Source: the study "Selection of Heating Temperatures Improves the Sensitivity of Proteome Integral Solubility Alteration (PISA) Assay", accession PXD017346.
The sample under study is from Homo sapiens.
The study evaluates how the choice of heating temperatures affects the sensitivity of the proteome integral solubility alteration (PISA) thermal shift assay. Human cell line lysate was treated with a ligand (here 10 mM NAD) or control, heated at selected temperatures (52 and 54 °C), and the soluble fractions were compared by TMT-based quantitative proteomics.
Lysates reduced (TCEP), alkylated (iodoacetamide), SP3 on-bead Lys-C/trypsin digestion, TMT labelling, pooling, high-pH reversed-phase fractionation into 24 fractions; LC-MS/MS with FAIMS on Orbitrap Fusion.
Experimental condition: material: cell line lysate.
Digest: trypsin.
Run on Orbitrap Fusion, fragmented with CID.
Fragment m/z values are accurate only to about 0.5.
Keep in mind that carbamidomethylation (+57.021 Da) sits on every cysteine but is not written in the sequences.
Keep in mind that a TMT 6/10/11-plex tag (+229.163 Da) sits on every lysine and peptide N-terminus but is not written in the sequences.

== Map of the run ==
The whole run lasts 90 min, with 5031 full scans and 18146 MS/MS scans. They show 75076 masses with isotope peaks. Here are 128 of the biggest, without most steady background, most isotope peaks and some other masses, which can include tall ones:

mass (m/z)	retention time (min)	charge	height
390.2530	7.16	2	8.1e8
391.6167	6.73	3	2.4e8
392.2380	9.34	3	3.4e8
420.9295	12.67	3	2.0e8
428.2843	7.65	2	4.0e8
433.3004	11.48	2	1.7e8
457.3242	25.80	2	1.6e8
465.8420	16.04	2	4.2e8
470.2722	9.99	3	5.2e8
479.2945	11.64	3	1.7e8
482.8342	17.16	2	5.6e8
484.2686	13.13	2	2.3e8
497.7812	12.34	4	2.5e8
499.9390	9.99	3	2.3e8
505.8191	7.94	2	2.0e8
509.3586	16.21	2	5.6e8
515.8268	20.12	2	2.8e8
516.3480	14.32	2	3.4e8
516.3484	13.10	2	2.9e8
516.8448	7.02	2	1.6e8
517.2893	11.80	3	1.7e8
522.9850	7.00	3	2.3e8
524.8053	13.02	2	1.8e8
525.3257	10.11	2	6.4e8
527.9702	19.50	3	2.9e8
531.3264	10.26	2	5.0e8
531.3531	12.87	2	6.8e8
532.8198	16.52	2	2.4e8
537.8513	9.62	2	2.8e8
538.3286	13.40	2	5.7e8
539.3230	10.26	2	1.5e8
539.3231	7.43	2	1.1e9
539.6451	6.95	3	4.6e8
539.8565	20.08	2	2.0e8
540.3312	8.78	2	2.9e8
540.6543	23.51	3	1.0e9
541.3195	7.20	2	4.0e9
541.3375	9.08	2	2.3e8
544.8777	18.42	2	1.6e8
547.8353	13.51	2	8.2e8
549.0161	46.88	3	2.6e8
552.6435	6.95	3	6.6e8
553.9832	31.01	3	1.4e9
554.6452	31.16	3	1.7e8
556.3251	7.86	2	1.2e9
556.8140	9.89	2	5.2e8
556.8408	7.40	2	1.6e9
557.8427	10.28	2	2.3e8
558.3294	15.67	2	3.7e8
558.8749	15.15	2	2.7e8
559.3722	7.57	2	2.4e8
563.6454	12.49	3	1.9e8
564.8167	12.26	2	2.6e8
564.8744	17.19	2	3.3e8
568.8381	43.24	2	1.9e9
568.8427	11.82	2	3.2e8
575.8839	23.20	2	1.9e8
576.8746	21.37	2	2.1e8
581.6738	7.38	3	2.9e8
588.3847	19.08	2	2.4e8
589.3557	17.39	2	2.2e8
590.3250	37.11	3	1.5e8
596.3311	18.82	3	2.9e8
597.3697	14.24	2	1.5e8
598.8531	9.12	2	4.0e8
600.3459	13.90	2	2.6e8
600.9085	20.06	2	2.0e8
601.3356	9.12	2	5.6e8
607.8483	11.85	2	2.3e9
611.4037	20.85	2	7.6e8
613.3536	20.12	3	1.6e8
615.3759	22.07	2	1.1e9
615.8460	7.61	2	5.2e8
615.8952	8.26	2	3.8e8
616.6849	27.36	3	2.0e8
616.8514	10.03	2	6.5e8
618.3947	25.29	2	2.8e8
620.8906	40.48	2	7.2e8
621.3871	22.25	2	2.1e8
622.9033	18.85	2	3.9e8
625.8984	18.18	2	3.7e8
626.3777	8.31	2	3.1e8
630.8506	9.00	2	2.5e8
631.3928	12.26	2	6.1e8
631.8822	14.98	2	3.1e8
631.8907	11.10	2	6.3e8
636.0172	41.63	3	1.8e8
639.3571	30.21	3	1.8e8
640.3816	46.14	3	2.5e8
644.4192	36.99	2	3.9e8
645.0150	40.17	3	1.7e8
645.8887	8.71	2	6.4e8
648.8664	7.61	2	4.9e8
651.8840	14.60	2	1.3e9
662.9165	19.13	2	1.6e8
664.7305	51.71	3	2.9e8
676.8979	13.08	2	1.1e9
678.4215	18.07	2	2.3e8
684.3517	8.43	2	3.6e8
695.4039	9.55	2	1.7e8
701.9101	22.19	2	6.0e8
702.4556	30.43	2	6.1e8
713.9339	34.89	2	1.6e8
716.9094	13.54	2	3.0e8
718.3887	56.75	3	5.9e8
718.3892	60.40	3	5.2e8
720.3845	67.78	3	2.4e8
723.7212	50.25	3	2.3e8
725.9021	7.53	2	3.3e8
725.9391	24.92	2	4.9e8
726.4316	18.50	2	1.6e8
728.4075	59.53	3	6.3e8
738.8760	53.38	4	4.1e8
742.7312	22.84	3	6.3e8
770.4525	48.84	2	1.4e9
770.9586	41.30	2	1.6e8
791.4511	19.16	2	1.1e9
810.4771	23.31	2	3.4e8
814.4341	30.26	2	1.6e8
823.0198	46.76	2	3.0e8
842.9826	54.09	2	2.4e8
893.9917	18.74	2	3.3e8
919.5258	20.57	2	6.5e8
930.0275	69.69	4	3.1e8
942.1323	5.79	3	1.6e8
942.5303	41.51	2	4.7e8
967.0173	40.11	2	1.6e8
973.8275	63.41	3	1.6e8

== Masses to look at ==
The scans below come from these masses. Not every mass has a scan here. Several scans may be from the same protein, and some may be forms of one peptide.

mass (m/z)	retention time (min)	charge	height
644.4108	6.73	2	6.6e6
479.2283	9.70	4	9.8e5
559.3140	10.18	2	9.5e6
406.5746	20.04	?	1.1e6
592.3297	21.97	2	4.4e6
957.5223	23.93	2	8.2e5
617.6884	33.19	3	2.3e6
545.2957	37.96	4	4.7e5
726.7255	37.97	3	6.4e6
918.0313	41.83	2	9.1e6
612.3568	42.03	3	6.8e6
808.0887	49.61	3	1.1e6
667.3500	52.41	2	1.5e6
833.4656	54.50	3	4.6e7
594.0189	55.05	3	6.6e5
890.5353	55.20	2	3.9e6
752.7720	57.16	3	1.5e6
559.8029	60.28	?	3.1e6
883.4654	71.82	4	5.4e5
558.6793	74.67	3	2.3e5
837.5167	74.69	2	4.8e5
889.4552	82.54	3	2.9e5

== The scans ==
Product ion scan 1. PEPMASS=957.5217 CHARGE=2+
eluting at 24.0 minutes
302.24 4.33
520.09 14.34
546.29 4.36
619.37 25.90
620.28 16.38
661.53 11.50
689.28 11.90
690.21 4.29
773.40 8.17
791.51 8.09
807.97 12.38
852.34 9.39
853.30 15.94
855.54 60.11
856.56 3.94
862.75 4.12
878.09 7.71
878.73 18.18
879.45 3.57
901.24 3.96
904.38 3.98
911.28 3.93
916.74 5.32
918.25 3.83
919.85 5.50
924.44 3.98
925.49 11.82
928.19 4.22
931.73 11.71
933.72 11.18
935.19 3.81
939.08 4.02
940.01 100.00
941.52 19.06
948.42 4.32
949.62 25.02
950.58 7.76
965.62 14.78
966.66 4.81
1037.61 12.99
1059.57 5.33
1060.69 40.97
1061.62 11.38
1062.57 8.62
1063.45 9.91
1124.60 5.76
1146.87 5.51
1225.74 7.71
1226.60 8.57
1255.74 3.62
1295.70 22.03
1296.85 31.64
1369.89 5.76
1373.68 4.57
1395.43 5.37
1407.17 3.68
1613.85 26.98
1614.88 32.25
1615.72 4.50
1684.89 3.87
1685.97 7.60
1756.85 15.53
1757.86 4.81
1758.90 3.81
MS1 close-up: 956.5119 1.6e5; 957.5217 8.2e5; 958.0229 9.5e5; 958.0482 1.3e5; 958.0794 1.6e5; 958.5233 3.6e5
Best match: APSGFYIASGDVSGK
Assignment confidence: 99%
Protein: WD repeat-containing protein 1 (WDR1, O75083)
Fragment annotation:
1614.88	y14 iso1
1613.85	y14
619.37	y4
949.62	y8
1295.70	b11
878.73	y7
965.62	b7
520.09	y3
689.28	b5
661.53	a5
852.34	b6
773.40	y6-H2O
791.51	y6
950.58	y8 iso1
1225.74	y10
966.66	b7 iso1
690.21	b5 iso1

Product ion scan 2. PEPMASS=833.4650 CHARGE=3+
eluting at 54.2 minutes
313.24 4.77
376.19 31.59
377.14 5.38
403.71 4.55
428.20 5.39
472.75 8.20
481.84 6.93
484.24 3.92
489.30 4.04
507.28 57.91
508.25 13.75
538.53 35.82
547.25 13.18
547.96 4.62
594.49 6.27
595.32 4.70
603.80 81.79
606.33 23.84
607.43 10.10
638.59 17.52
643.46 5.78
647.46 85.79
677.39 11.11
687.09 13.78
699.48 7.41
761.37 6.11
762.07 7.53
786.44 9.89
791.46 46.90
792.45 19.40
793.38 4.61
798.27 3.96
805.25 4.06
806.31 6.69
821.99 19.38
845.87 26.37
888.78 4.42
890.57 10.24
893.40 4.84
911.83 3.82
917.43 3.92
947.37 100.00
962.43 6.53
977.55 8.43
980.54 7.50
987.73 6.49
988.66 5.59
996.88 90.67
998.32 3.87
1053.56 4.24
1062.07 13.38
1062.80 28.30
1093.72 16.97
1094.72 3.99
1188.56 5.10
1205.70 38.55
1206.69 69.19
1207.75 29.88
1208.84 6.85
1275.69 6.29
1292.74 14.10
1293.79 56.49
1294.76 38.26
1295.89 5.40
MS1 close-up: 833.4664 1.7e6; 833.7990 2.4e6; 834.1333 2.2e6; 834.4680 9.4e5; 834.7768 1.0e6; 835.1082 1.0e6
Best match: VVSQYSSLLSPMSVNAVMK
Assignment confidence: 99%
Protein: T-complex protein 1 subunit delta (CCT4, P50991)
Fragment annotation:
947.37	b16(2+)
996.88	b17(2+)
603.80	b9(2+) or y9(2+)
1206.69	b9
507.28	y2
1293.79	b10
791.46	y5
1205.70	y9
1294.76	b10 iso1
376.19	y1
1207.75	b9 iso1
606.33	y3
792.45	y5 iso1
638.59	b10-H2O(2+) or y10-NH3(2+)
1093.72	b8
1292.74	y10
687.09	b11-H2O(2+)
508.25	y2 iso1
1062.07	b18(2+)
677.39	y4
890.57	y6
607.43	y3 iso1
977.55	y7
980.54	b7
806.31	b5
962.43	b7-H2O
761.37	b12(2+)
643.46	b4
428.20	b2
377.14	y1 iso1
893.40	b6
1094.72	b8 iso1

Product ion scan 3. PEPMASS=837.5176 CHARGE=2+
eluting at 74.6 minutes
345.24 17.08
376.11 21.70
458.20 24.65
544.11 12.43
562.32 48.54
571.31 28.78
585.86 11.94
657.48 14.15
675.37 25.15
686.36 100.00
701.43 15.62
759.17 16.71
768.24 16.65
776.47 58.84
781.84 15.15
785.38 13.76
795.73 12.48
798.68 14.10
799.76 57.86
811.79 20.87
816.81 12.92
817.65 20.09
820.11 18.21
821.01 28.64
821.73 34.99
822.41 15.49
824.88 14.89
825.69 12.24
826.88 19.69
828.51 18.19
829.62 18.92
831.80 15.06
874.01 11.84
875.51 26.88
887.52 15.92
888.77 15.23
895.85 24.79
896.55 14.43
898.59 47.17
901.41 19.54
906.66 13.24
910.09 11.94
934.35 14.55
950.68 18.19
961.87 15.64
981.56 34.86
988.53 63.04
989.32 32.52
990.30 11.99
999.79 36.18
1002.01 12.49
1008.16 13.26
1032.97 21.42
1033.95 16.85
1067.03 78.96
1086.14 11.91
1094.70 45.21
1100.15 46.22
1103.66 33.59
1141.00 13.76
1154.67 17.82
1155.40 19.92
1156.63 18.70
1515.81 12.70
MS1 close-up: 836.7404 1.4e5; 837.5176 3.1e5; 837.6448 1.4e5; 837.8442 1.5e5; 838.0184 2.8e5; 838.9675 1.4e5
Best match: DLIDLVTLWK
Assignment confidence: 99%
Protein: F-box only protein 44 (FBXO44, Q9H4M3)
Fragment annotation:
686.36	b4
988.53	y6
776.47	y4
562.32	y2
898.59	b6
1094.70	b8-H2O
981.56	b7-H2O
1103.66	y7
571.31	b3
875.51	y5
675.37	y3
458.20	b2
376.11	y1
828.51	prec-H2O(2+)
345.24	b1
657.48	y3-H2O

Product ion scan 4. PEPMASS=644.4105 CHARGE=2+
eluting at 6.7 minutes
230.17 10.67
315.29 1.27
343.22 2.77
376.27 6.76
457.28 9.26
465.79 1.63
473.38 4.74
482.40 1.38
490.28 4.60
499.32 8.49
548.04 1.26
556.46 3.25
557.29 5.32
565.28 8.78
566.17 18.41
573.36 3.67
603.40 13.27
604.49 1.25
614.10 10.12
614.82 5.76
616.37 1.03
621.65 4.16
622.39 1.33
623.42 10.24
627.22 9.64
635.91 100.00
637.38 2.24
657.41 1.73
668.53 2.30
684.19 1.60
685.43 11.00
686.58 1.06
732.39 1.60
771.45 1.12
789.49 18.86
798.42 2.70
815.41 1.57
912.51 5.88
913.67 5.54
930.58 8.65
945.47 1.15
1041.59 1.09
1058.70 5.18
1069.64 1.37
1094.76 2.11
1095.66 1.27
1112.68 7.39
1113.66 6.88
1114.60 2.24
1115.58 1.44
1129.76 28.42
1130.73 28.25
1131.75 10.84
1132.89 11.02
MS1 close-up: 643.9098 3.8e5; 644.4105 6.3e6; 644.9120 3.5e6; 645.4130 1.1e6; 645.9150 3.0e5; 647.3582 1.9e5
Best match: LRGEINK
Assignment confidence: 99%
Protein: RuvB-like 1 (RUVBL1, Q9Y265)
Fragment annotation:
789.49	y5
603.40	y3
685.43	b4
499.32	b2
376.27	y1
912.51	b6
490.28	y2
556.46	b3
343.22	b1
798.42	b5
668.53	b4-NH3
315.29	a1
604.49	y3 iso1
686.58	b4 iso1

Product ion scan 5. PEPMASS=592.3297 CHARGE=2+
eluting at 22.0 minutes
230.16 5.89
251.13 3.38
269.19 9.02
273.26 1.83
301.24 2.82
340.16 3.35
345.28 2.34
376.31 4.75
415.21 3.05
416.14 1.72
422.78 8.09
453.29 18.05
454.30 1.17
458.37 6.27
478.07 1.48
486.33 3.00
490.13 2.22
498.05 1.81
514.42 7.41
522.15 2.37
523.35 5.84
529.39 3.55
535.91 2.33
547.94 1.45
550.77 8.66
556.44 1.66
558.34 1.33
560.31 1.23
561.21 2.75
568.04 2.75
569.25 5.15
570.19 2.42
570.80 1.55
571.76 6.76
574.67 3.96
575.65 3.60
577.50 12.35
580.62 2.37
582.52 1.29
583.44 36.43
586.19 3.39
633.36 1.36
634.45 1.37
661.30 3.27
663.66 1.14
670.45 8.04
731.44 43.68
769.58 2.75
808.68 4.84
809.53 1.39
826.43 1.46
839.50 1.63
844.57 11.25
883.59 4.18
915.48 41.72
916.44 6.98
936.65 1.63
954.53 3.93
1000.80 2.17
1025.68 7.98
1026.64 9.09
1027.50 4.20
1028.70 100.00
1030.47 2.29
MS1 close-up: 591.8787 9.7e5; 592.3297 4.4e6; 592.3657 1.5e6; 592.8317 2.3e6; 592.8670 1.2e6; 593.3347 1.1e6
Best match: DALSDLALH
Assignment confidence: 99%
Protein: T-complex protein 1 subunit delta (CCT4, P50991)
Fragment annotation:
1028.70	b8
731.44	b5
915.48	b7
583.44	prec-H2O(2+)
453.29	y4
844.57	b6
269.19	y2
916.44	b7 iso1
529.39	b3
251.13	y2-H2O
340.16	y3
345.28	b1
454.30	y4 iso1

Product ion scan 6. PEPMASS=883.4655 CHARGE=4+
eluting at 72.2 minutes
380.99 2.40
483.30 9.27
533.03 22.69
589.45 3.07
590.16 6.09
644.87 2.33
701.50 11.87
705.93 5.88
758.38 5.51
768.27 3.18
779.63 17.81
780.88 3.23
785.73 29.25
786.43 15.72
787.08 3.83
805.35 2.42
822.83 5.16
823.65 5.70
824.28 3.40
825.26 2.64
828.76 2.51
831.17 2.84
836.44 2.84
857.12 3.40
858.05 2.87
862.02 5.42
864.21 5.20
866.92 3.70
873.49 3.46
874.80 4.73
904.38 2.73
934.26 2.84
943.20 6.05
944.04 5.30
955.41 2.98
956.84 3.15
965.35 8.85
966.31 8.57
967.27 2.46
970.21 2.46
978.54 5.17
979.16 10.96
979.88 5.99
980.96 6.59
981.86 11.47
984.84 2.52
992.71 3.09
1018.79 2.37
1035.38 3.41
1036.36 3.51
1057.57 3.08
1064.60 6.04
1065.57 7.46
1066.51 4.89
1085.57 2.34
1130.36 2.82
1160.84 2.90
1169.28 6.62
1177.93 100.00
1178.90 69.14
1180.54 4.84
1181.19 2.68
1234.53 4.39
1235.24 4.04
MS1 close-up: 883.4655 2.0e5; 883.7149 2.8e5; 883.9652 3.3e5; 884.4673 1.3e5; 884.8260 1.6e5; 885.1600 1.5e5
Best match: AFADAMEVIPSTLAENAGLNPISTVTELRN(+0.98)R
Assignment confidence: 35%
Other possibilities: AFADAMEVIPSTLAEN(+0.98)AGLNPISTVTELRNR (confidence 20%); AFADAMEVIPSTLAENAGLN(+0.98)PISTVTELRNR (confidence 20%)
Too few site-determining ions to place the modification firmly.
Protein: T-complex protein 1 subunit delta (CCT4, P50991), if the peptide is right
Fragment annotation for the leading candidate:
1177.93	y22(2+)
785.73	y22(3+)
533.03	b8(2+)
779.63	y22-H2O(3+) or b13-H2O(2+)
786.43	y14(2+)
483.30	b7(2+)
965.35	b7
1064.60	b8
978.54	y18(2+)
836.44	b6

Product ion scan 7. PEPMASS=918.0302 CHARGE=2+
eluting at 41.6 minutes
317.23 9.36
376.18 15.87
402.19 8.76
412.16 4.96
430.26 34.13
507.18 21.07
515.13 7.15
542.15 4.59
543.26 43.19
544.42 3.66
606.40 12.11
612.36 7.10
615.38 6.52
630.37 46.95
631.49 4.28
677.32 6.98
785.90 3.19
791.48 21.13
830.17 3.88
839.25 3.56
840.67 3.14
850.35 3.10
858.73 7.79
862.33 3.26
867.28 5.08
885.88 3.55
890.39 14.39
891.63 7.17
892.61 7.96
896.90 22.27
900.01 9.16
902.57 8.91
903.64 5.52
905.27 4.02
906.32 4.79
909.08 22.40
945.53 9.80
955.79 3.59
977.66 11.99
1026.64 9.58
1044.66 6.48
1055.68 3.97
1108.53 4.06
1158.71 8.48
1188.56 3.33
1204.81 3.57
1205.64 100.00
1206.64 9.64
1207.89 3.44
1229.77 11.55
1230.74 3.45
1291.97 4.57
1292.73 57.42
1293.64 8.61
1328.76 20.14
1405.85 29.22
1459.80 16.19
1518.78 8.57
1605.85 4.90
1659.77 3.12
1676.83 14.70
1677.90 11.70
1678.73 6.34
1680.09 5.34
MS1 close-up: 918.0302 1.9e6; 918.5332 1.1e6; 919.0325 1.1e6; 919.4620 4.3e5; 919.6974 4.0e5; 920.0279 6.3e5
Compared with scan 2, this peptide measures about 663.33 Da lighter. Shared peaks include scan 2's y2, y3, y4, y5, y6, y7, y9 and y10. Shifted by that mass: that scan's b7 to 317.23 (b1 here), b8 to 430.26 (b2 here), b9 to 543.26 (b3 here), b10 to 630.37 (b4 here).
Best match: SLLSPMSVNAVMK
Assignment confidence: 99%
Protein: T-complex protein 1 subunit delta (CCT4, P50991)
Fragment annotation:
1205.64	y9
1292.73	y10
630.37	b4
543.26	b3
430.26	b2
1405.85	y11
909.08	prec-H2O(2+)
791.48	y5
507.18	y2
1328.76	b11
1459.80	b12
376.18	y1
890.39	y6
606.40	y3
977.66	y7
1229.77	b10
945.53	b7
1206.64	y9 iso1
1026.64	b8-H2O
317.23	b1
402.19	a2
1293.64	y10 iso1
1518.78	y12
1158.71	b9
612.36	b4-H2O
677.32	y4
1044.66	b8
412.16	b2-H2O
631.49	b4 iso1
1108.53	y8
544.42	b3 iso1
1230.74	b10 iso1
1188.56	y9-NH3

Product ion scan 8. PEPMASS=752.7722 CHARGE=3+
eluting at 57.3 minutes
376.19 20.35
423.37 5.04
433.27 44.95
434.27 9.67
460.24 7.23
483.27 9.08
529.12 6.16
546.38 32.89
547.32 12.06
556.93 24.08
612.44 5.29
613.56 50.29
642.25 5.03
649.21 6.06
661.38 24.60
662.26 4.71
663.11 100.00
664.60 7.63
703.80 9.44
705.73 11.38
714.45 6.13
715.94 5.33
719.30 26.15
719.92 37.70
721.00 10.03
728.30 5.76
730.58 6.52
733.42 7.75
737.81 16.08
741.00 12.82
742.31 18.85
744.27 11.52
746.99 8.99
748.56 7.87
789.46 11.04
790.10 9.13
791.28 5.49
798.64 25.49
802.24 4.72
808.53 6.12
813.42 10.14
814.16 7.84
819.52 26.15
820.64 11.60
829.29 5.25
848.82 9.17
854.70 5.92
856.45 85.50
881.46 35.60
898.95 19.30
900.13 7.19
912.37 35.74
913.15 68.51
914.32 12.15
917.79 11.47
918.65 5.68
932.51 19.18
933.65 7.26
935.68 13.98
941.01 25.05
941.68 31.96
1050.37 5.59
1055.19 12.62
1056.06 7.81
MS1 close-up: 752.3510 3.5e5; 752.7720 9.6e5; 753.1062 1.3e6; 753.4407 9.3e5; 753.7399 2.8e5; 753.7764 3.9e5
Best match: EAVLDAHFLVLASDLGK
Assignment confidence: 99%
Protein: Non-structural maintenance of chromosomes element 4 homolog A (NSMCE4A, Q9NXX6)
Fragment annotation:
663.11	b10(2+)
856.45	b14(2+)
613.56	b9(2+)
433.27	y2
912.37	b15(2+)
546.38	y3
719.30	b11(2+)
819.52	y6
798.64	b13(2+)
661.38	y4
556.93	b8(2+)
376.19	y1
932.51	y7
547.32	y3 iso1
820.64	y6 iso1
789.46	b13-H2O(2+)
434.27	y2 iso1
483.27	b7(2+)
746.99	prec-H2O(3+)
933.65	y7 iso1
642.25	b4
662.26	y4 iso1

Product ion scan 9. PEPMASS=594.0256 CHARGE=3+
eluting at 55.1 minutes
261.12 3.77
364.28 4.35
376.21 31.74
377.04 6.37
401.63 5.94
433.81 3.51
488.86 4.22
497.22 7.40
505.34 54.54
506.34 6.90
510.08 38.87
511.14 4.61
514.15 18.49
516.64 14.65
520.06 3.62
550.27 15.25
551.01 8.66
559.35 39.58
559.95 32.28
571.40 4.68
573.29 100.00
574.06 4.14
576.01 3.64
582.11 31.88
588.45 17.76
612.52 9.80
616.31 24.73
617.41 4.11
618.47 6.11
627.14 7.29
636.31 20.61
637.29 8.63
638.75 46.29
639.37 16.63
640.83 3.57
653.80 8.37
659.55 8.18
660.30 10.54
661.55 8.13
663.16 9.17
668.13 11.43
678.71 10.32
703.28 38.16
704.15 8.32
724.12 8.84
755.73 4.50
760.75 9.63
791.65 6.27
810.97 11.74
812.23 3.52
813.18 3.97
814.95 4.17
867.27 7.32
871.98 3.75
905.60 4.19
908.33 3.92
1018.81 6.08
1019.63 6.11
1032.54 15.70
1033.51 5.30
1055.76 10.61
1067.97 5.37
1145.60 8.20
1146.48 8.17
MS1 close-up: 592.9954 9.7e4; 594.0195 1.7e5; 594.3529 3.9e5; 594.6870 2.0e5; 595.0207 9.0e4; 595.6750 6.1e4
Best match: YGEVLNLVLSSK
Assignment confidence: 90%
Protein: DnaJ homolog subfamily C member 17 (DNAJC17, Q9NVM6)
Fragment annotation:
559.35	b8(2+)
510.08	b7(2+)
703.28	b11(2+)
376.21	y1
616.31	b9(2+)
550.27	y3
660.30	b4-H2O
663.16	y4
659.55	b10(2+)
377.04	y1 iso1
905.60	b6

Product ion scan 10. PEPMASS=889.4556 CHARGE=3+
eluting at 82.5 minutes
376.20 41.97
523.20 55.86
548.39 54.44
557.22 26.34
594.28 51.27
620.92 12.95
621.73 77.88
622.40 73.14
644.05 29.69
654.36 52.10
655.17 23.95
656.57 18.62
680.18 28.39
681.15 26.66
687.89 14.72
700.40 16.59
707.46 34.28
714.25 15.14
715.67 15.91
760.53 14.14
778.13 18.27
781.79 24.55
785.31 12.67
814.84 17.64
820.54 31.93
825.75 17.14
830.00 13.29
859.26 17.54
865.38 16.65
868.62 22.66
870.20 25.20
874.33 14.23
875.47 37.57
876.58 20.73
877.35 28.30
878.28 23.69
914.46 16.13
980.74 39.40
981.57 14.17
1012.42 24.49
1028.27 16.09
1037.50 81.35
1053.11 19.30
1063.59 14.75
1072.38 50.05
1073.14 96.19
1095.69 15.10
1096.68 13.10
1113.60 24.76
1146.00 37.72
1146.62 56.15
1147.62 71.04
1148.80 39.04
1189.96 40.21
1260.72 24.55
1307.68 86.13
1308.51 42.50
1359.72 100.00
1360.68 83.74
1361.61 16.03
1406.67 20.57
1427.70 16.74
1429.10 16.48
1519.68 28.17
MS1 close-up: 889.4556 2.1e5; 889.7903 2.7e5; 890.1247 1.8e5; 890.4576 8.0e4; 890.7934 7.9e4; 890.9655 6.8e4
Best match: FYPLDFTFVCPTEIIAFSNR
Assignment confidence: 99%
Protein: Peroxiredoxin-2 (PRDX2, P32119)
Fragment annotation:
1359.72	b9
1307.68	y11
1360.68	b9 iso1
1037.50	b15(2+)
1147.62	y10
523.20	y4
654.36	y11(2+)
594.28	y5
1072.38	b16(2+)
1308.51	y11 iso1
376.20	y3
1189.96	b18(2+)
980.74	b14(2+)
1148.80	y10 iso1
1146.00	b17(2+) or y19(2+)
707.46	y6
820.54	y7
1519.68	b10
1113.60	b7
1260.72	b8
1012.42	b6
1406.67	y12
865.38	b5
1028.27	b15-H2O(2+)
1063.59	b16-H2O(2+)
760.53	b10(2+)

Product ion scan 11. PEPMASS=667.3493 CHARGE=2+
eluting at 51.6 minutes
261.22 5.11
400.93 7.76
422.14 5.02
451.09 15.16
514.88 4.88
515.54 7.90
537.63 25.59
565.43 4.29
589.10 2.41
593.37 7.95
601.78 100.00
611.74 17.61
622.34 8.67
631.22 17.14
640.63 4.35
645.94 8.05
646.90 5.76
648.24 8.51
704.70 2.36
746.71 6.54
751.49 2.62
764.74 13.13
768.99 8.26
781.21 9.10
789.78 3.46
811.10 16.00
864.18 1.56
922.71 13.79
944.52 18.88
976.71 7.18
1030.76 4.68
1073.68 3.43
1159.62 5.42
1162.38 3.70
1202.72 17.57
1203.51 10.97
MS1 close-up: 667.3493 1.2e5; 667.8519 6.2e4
Best match: no peptide assigned

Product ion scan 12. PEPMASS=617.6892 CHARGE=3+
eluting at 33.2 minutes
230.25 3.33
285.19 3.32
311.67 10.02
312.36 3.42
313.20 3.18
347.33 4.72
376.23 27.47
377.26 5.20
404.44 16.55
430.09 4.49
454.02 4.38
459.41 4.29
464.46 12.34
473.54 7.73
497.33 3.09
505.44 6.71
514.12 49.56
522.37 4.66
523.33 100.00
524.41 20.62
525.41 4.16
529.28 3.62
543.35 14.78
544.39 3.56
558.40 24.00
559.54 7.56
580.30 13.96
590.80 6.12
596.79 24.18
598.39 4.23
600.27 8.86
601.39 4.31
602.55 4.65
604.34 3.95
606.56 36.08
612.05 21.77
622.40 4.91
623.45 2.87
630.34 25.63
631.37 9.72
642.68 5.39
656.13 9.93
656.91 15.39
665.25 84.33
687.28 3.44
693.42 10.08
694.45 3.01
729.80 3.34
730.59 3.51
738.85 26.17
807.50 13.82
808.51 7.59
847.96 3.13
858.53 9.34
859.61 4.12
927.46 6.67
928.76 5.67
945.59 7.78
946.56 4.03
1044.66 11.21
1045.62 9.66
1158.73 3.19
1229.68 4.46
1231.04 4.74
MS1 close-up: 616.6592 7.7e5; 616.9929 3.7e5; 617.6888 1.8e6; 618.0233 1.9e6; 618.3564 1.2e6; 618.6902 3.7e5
Relative to scan 7, the neutral mass is about 16.00 Da heavier. Recurring here: that scan's b3, b4, b7, b8, b9, b10 and y1. Shifted by that mass: that scan's y2 to 523.33, y3 to 622.40, y4 to 693.42, y5 to 807.50.
Best match: SLLSPMSVNAVM(+15.99)K
Assignment confidence: 99%
Protein: T-complex protein 1 subunit delta (CCT4, P50991)
Fragment annotation:
523.33	y2
665.25	b11(2+)
514.12	b8-H2O(2+)
606.56	b10-H2O(2+)
376.23	y1
738.85	b12(2+)
630.34	b4
524.41	y2 iso1
404.44	y5(2+)
543.35	b3
580.30	b9(2+)
807.50	y5
464.46	b7-H2O(2+)
1044.66	b8
693.42	y4
311.67	y3(2+)
656.13	b11-H2O(2+)
631.37	b4 iso1
858.53	b6
945.59	b7
808.51	y5 iso1
377.26	y1 iso1
622.40	y3
347.33	y4(2+)
1229.68	b10
454.02	y6(2+)
859.61	b6 iso1
946.56	b7 iso1
604.34	y3-H2O
544.39	b3 iso1
1158.73	b9
497.33	y7(2+)
694.45	y4 iso1

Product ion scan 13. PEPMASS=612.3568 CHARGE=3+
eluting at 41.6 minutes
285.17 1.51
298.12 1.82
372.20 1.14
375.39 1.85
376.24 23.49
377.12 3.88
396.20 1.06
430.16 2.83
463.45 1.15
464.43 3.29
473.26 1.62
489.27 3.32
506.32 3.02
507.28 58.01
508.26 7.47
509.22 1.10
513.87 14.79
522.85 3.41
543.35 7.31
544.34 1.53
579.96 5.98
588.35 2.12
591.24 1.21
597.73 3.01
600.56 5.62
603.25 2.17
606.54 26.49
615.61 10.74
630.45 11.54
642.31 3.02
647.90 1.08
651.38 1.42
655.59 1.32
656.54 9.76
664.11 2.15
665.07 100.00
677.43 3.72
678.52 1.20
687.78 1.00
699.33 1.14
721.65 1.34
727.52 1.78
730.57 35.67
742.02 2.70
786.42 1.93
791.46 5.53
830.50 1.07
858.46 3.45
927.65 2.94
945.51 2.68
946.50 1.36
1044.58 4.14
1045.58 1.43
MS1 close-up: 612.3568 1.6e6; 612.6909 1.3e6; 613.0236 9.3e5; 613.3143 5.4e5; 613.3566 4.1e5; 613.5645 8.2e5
Same neutral mass as scan 7, at another charge and at about the same time. The peaks in common include that scan's b3, b4, b7, b8, y1, y2, y4 and y5.
Best match: SLLSPMSVNAVMK
Assignment confidence: 99%
Protein: T-complex protein 1 subunit delta (CCT4, P50991)
Fragment annotation:
665.07	b11(2+)
507.28	y2
730.57	b12(2+)
376.24	y1
513.87	b8-H2O(2+)
630.45	b4
615.61	b10(2+)
508.26	y2 iso1
543.35	b3
579.96	b9(2+)
791.46	y5
1044.58	b8
377.12	y1 iso1
677.43	y4
858.46	b6
522.85	b8(2+)
464.43	b7-H2O(2+)
945.51	b7
603.25	y9(2+)
588.35	y3-H2O
544.34	b3 iso1
1045.58	b8 iso1
946.50	b7 iso1
678.52	y4 iso1

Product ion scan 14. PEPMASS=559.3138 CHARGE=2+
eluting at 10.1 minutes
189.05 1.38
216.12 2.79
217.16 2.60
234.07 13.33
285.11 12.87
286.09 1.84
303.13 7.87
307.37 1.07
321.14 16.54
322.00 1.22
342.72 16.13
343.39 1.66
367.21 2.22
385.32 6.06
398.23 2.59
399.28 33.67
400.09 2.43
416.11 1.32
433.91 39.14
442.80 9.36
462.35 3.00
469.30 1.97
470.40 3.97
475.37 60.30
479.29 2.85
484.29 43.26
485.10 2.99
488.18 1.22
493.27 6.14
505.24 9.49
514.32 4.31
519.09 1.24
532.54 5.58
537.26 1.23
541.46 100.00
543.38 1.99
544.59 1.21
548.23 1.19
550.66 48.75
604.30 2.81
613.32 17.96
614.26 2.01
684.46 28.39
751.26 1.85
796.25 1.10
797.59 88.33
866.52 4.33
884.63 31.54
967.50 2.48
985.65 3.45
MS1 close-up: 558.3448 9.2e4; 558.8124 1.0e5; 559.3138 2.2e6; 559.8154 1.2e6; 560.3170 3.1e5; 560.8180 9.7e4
Best match: HFVALSTN
Assignment confidence: 99%
Protein: Glucose-6-phosphate isomerase (GPI, P06744)
Fragment annotation:
797.59	b5
550.66	prec-H2O(2+)
433.91	y4 or b6-H2O(2+)
399.28	b5(2+)
884.63	b6
684.46	b4
613.32	b3
321.14	y3
342.72	b4(2+)
234.07	y2
505.24	y5
442.80	b6(2+)
303.13	y3-H2O
866.52	b6-H2O
514.32	b2
985.65	b7
604.30	y6
216.12	y2-H2O
967.50	b7-H2O
367.21	b1
614.26	b3 iso1

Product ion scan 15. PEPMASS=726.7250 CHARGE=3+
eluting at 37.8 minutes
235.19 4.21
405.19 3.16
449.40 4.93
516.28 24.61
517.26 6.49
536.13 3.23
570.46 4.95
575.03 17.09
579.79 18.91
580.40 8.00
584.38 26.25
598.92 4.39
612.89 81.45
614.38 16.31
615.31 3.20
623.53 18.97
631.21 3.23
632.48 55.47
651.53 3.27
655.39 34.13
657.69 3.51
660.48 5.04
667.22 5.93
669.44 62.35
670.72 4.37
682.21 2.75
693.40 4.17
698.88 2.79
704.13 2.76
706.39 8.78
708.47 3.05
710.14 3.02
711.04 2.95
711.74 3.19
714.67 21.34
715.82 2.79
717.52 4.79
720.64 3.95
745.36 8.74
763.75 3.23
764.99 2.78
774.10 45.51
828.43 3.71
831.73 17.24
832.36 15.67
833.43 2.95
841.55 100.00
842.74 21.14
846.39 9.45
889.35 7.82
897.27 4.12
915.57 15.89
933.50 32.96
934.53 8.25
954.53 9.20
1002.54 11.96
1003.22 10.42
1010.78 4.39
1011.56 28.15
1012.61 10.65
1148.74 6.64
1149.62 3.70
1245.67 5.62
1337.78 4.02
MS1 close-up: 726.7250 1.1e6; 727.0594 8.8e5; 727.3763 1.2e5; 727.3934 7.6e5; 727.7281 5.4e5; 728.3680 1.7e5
Best match: GTEDITSPHGIPLDLLDR
Assignment confidence: 99%
Protein: RuvB-like 1 (RUVBL1, Q9Y265)
Fragment annotation:
841.55	y7
612.89	b10(2+)
669.44	b11(2+)
632.48	b4
774.10	y14(2+)
933.50	b7
1011.56	y9
584.38	b9(2+)
516.28	y4
842.74	y7 iso1
623.53	y11(2+)
575.03	y10(2+)
832.36	b14(2+)
1002.54	b17(2+) or a8
1012.61	y9 iso1
846.39	b6
954.53	y8
745.36	b5
934.53	b7 iso1
1148.74	y10
1245.67	y11
1337.78	b11
828.43	b6-H2O
708.47	y13-H2O(2+)

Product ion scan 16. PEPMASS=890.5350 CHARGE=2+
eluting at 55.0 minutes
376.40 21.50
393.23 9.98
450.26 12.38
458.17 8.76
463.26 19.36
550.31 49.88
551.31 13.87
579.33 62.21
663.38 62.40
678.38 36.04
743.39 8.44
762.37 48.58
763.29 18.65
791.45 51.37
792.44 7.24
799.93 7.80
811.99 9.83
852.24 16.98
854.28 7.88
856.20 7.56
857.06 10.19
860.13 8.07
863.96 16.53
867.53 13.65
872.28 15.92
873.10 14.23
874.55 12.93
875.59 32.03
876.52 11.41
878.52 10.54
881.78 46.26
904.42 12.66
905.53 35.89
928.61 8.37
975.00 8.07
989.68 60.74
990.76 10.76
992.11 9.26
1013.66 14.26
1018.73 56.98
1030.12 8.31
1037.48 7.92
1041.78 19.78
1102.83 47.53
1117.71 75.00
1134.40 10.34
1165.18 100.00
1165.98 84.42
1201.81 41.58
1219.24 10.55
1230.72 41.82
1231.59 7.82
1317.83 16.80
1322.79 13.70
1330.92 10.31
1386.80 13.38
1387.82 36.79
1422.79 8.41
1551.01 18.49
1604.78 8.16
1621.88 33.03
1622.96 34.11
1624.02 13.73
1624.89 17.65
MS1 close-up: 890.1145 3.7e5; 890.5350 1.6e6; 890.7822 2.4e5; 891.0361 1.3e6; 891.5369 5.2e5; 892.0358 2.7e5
The same neutral mass as scan 9, at another charge and at about the same time. Recurring here: that scan's b6, y1, y3 and y4.
Best match: YGEVLNLVLSSK
Assignment confidence: 99%
Protein: DnaJ homolog subfamily C member 17 (DNAJC17, Q9NVM6)
Fragment annotation:
1117.71	b8
663.38	y4
579.33	b3
989.68	y7
1018.73	b7
791.45	b5
550.31	y3
762.37	y5
1102.83	y8
881.78	prec-H2O(2+)
1230.72	b9
1201.81	y9
1387.82	y11
678.38	b4
905.53	b6
875.59	y6
376.40	y1
463.26	y2
763.29	y5 iso1
1317.83	b10
1386.80	b11-H2O
450.26	b2
876.52	y6 iso1
990.76	y7 iso1
1330.92	y10
393.23	b1
1231.59	b9 iso1
792.44	b5 iso1

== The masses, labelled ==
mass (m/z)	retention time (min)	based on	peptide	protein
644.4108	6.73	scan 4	LRGEINK	RUVBL1
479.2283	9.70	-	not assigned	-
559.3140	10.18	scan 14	HFVALSTN	GPI
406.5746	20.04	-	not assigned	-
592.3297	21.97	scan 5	DALSDLALH	CCT4
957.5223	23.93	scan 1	APSGFYIASGDVSGK	WDR1
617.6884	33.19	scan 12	SLLSPMSVNAVM(+15.99)K	CCT4
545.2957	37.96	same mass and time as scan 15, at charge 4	GTEDITSPHGIPLDLLDR	RUVBL1
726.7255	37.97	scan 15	GTEDITSPHGIPLDLLDR	RUVBL1
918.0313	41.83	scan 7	SLLSPMSVNAVMK	CCT4
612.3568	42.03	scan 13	SLLSPMSVNAVMK	CCT4
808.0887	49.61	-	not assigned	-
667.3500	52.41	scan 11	not assigned	-
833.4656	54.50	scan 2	VVSQYSSLLSPMSVNAVMK	CCT4
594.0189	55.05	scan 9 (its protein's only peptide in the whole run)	YGEVLNLVLSSK	DNAJC17 (rests on one peptide)
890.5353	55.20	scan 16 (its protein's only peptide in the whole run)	YGEVLNLVLSSK	DNAJC17 (rests on one peptide)
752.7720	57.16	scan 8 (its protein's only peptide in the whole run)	EAVLDAHFLVLASDLGK	NSMCE4A (rests on one peptide)
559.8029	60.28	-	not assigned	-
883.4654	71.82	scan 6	AFADAMEVIPSTLAENAGLNPISTVTELRN(+0.98)R (only a guess)	CCT4, if the peptide is right
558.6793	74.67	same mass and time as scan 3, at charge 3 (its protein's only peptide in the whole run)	DLIDLVTLWK	FBXO44 (rests on one peptide)
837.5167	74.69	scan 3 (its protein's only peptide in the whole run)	DLIDLVTLWK	FBXO44 (rests on one peptide)
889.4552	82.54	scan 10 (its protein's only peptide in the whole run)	FYPLDFTFVCPTEIIAFSNR	PRDX2 (rests on one peptide)

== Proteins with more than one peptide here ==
- Scans 2, 5, 7, 12 and 13: 3 peptides of T-complex protein 1 subunit delta (CCT4, P50991). These scans cover residues 175-193 and 307-315 of its 539 residues. Scan 6 may belong here too.
- Scans 4 and 15: 2 peptides of RuvB-like 1 (RUVBL1, Q9Y265). These scans cover residues 275-281 and 340-357 of its 456 residues.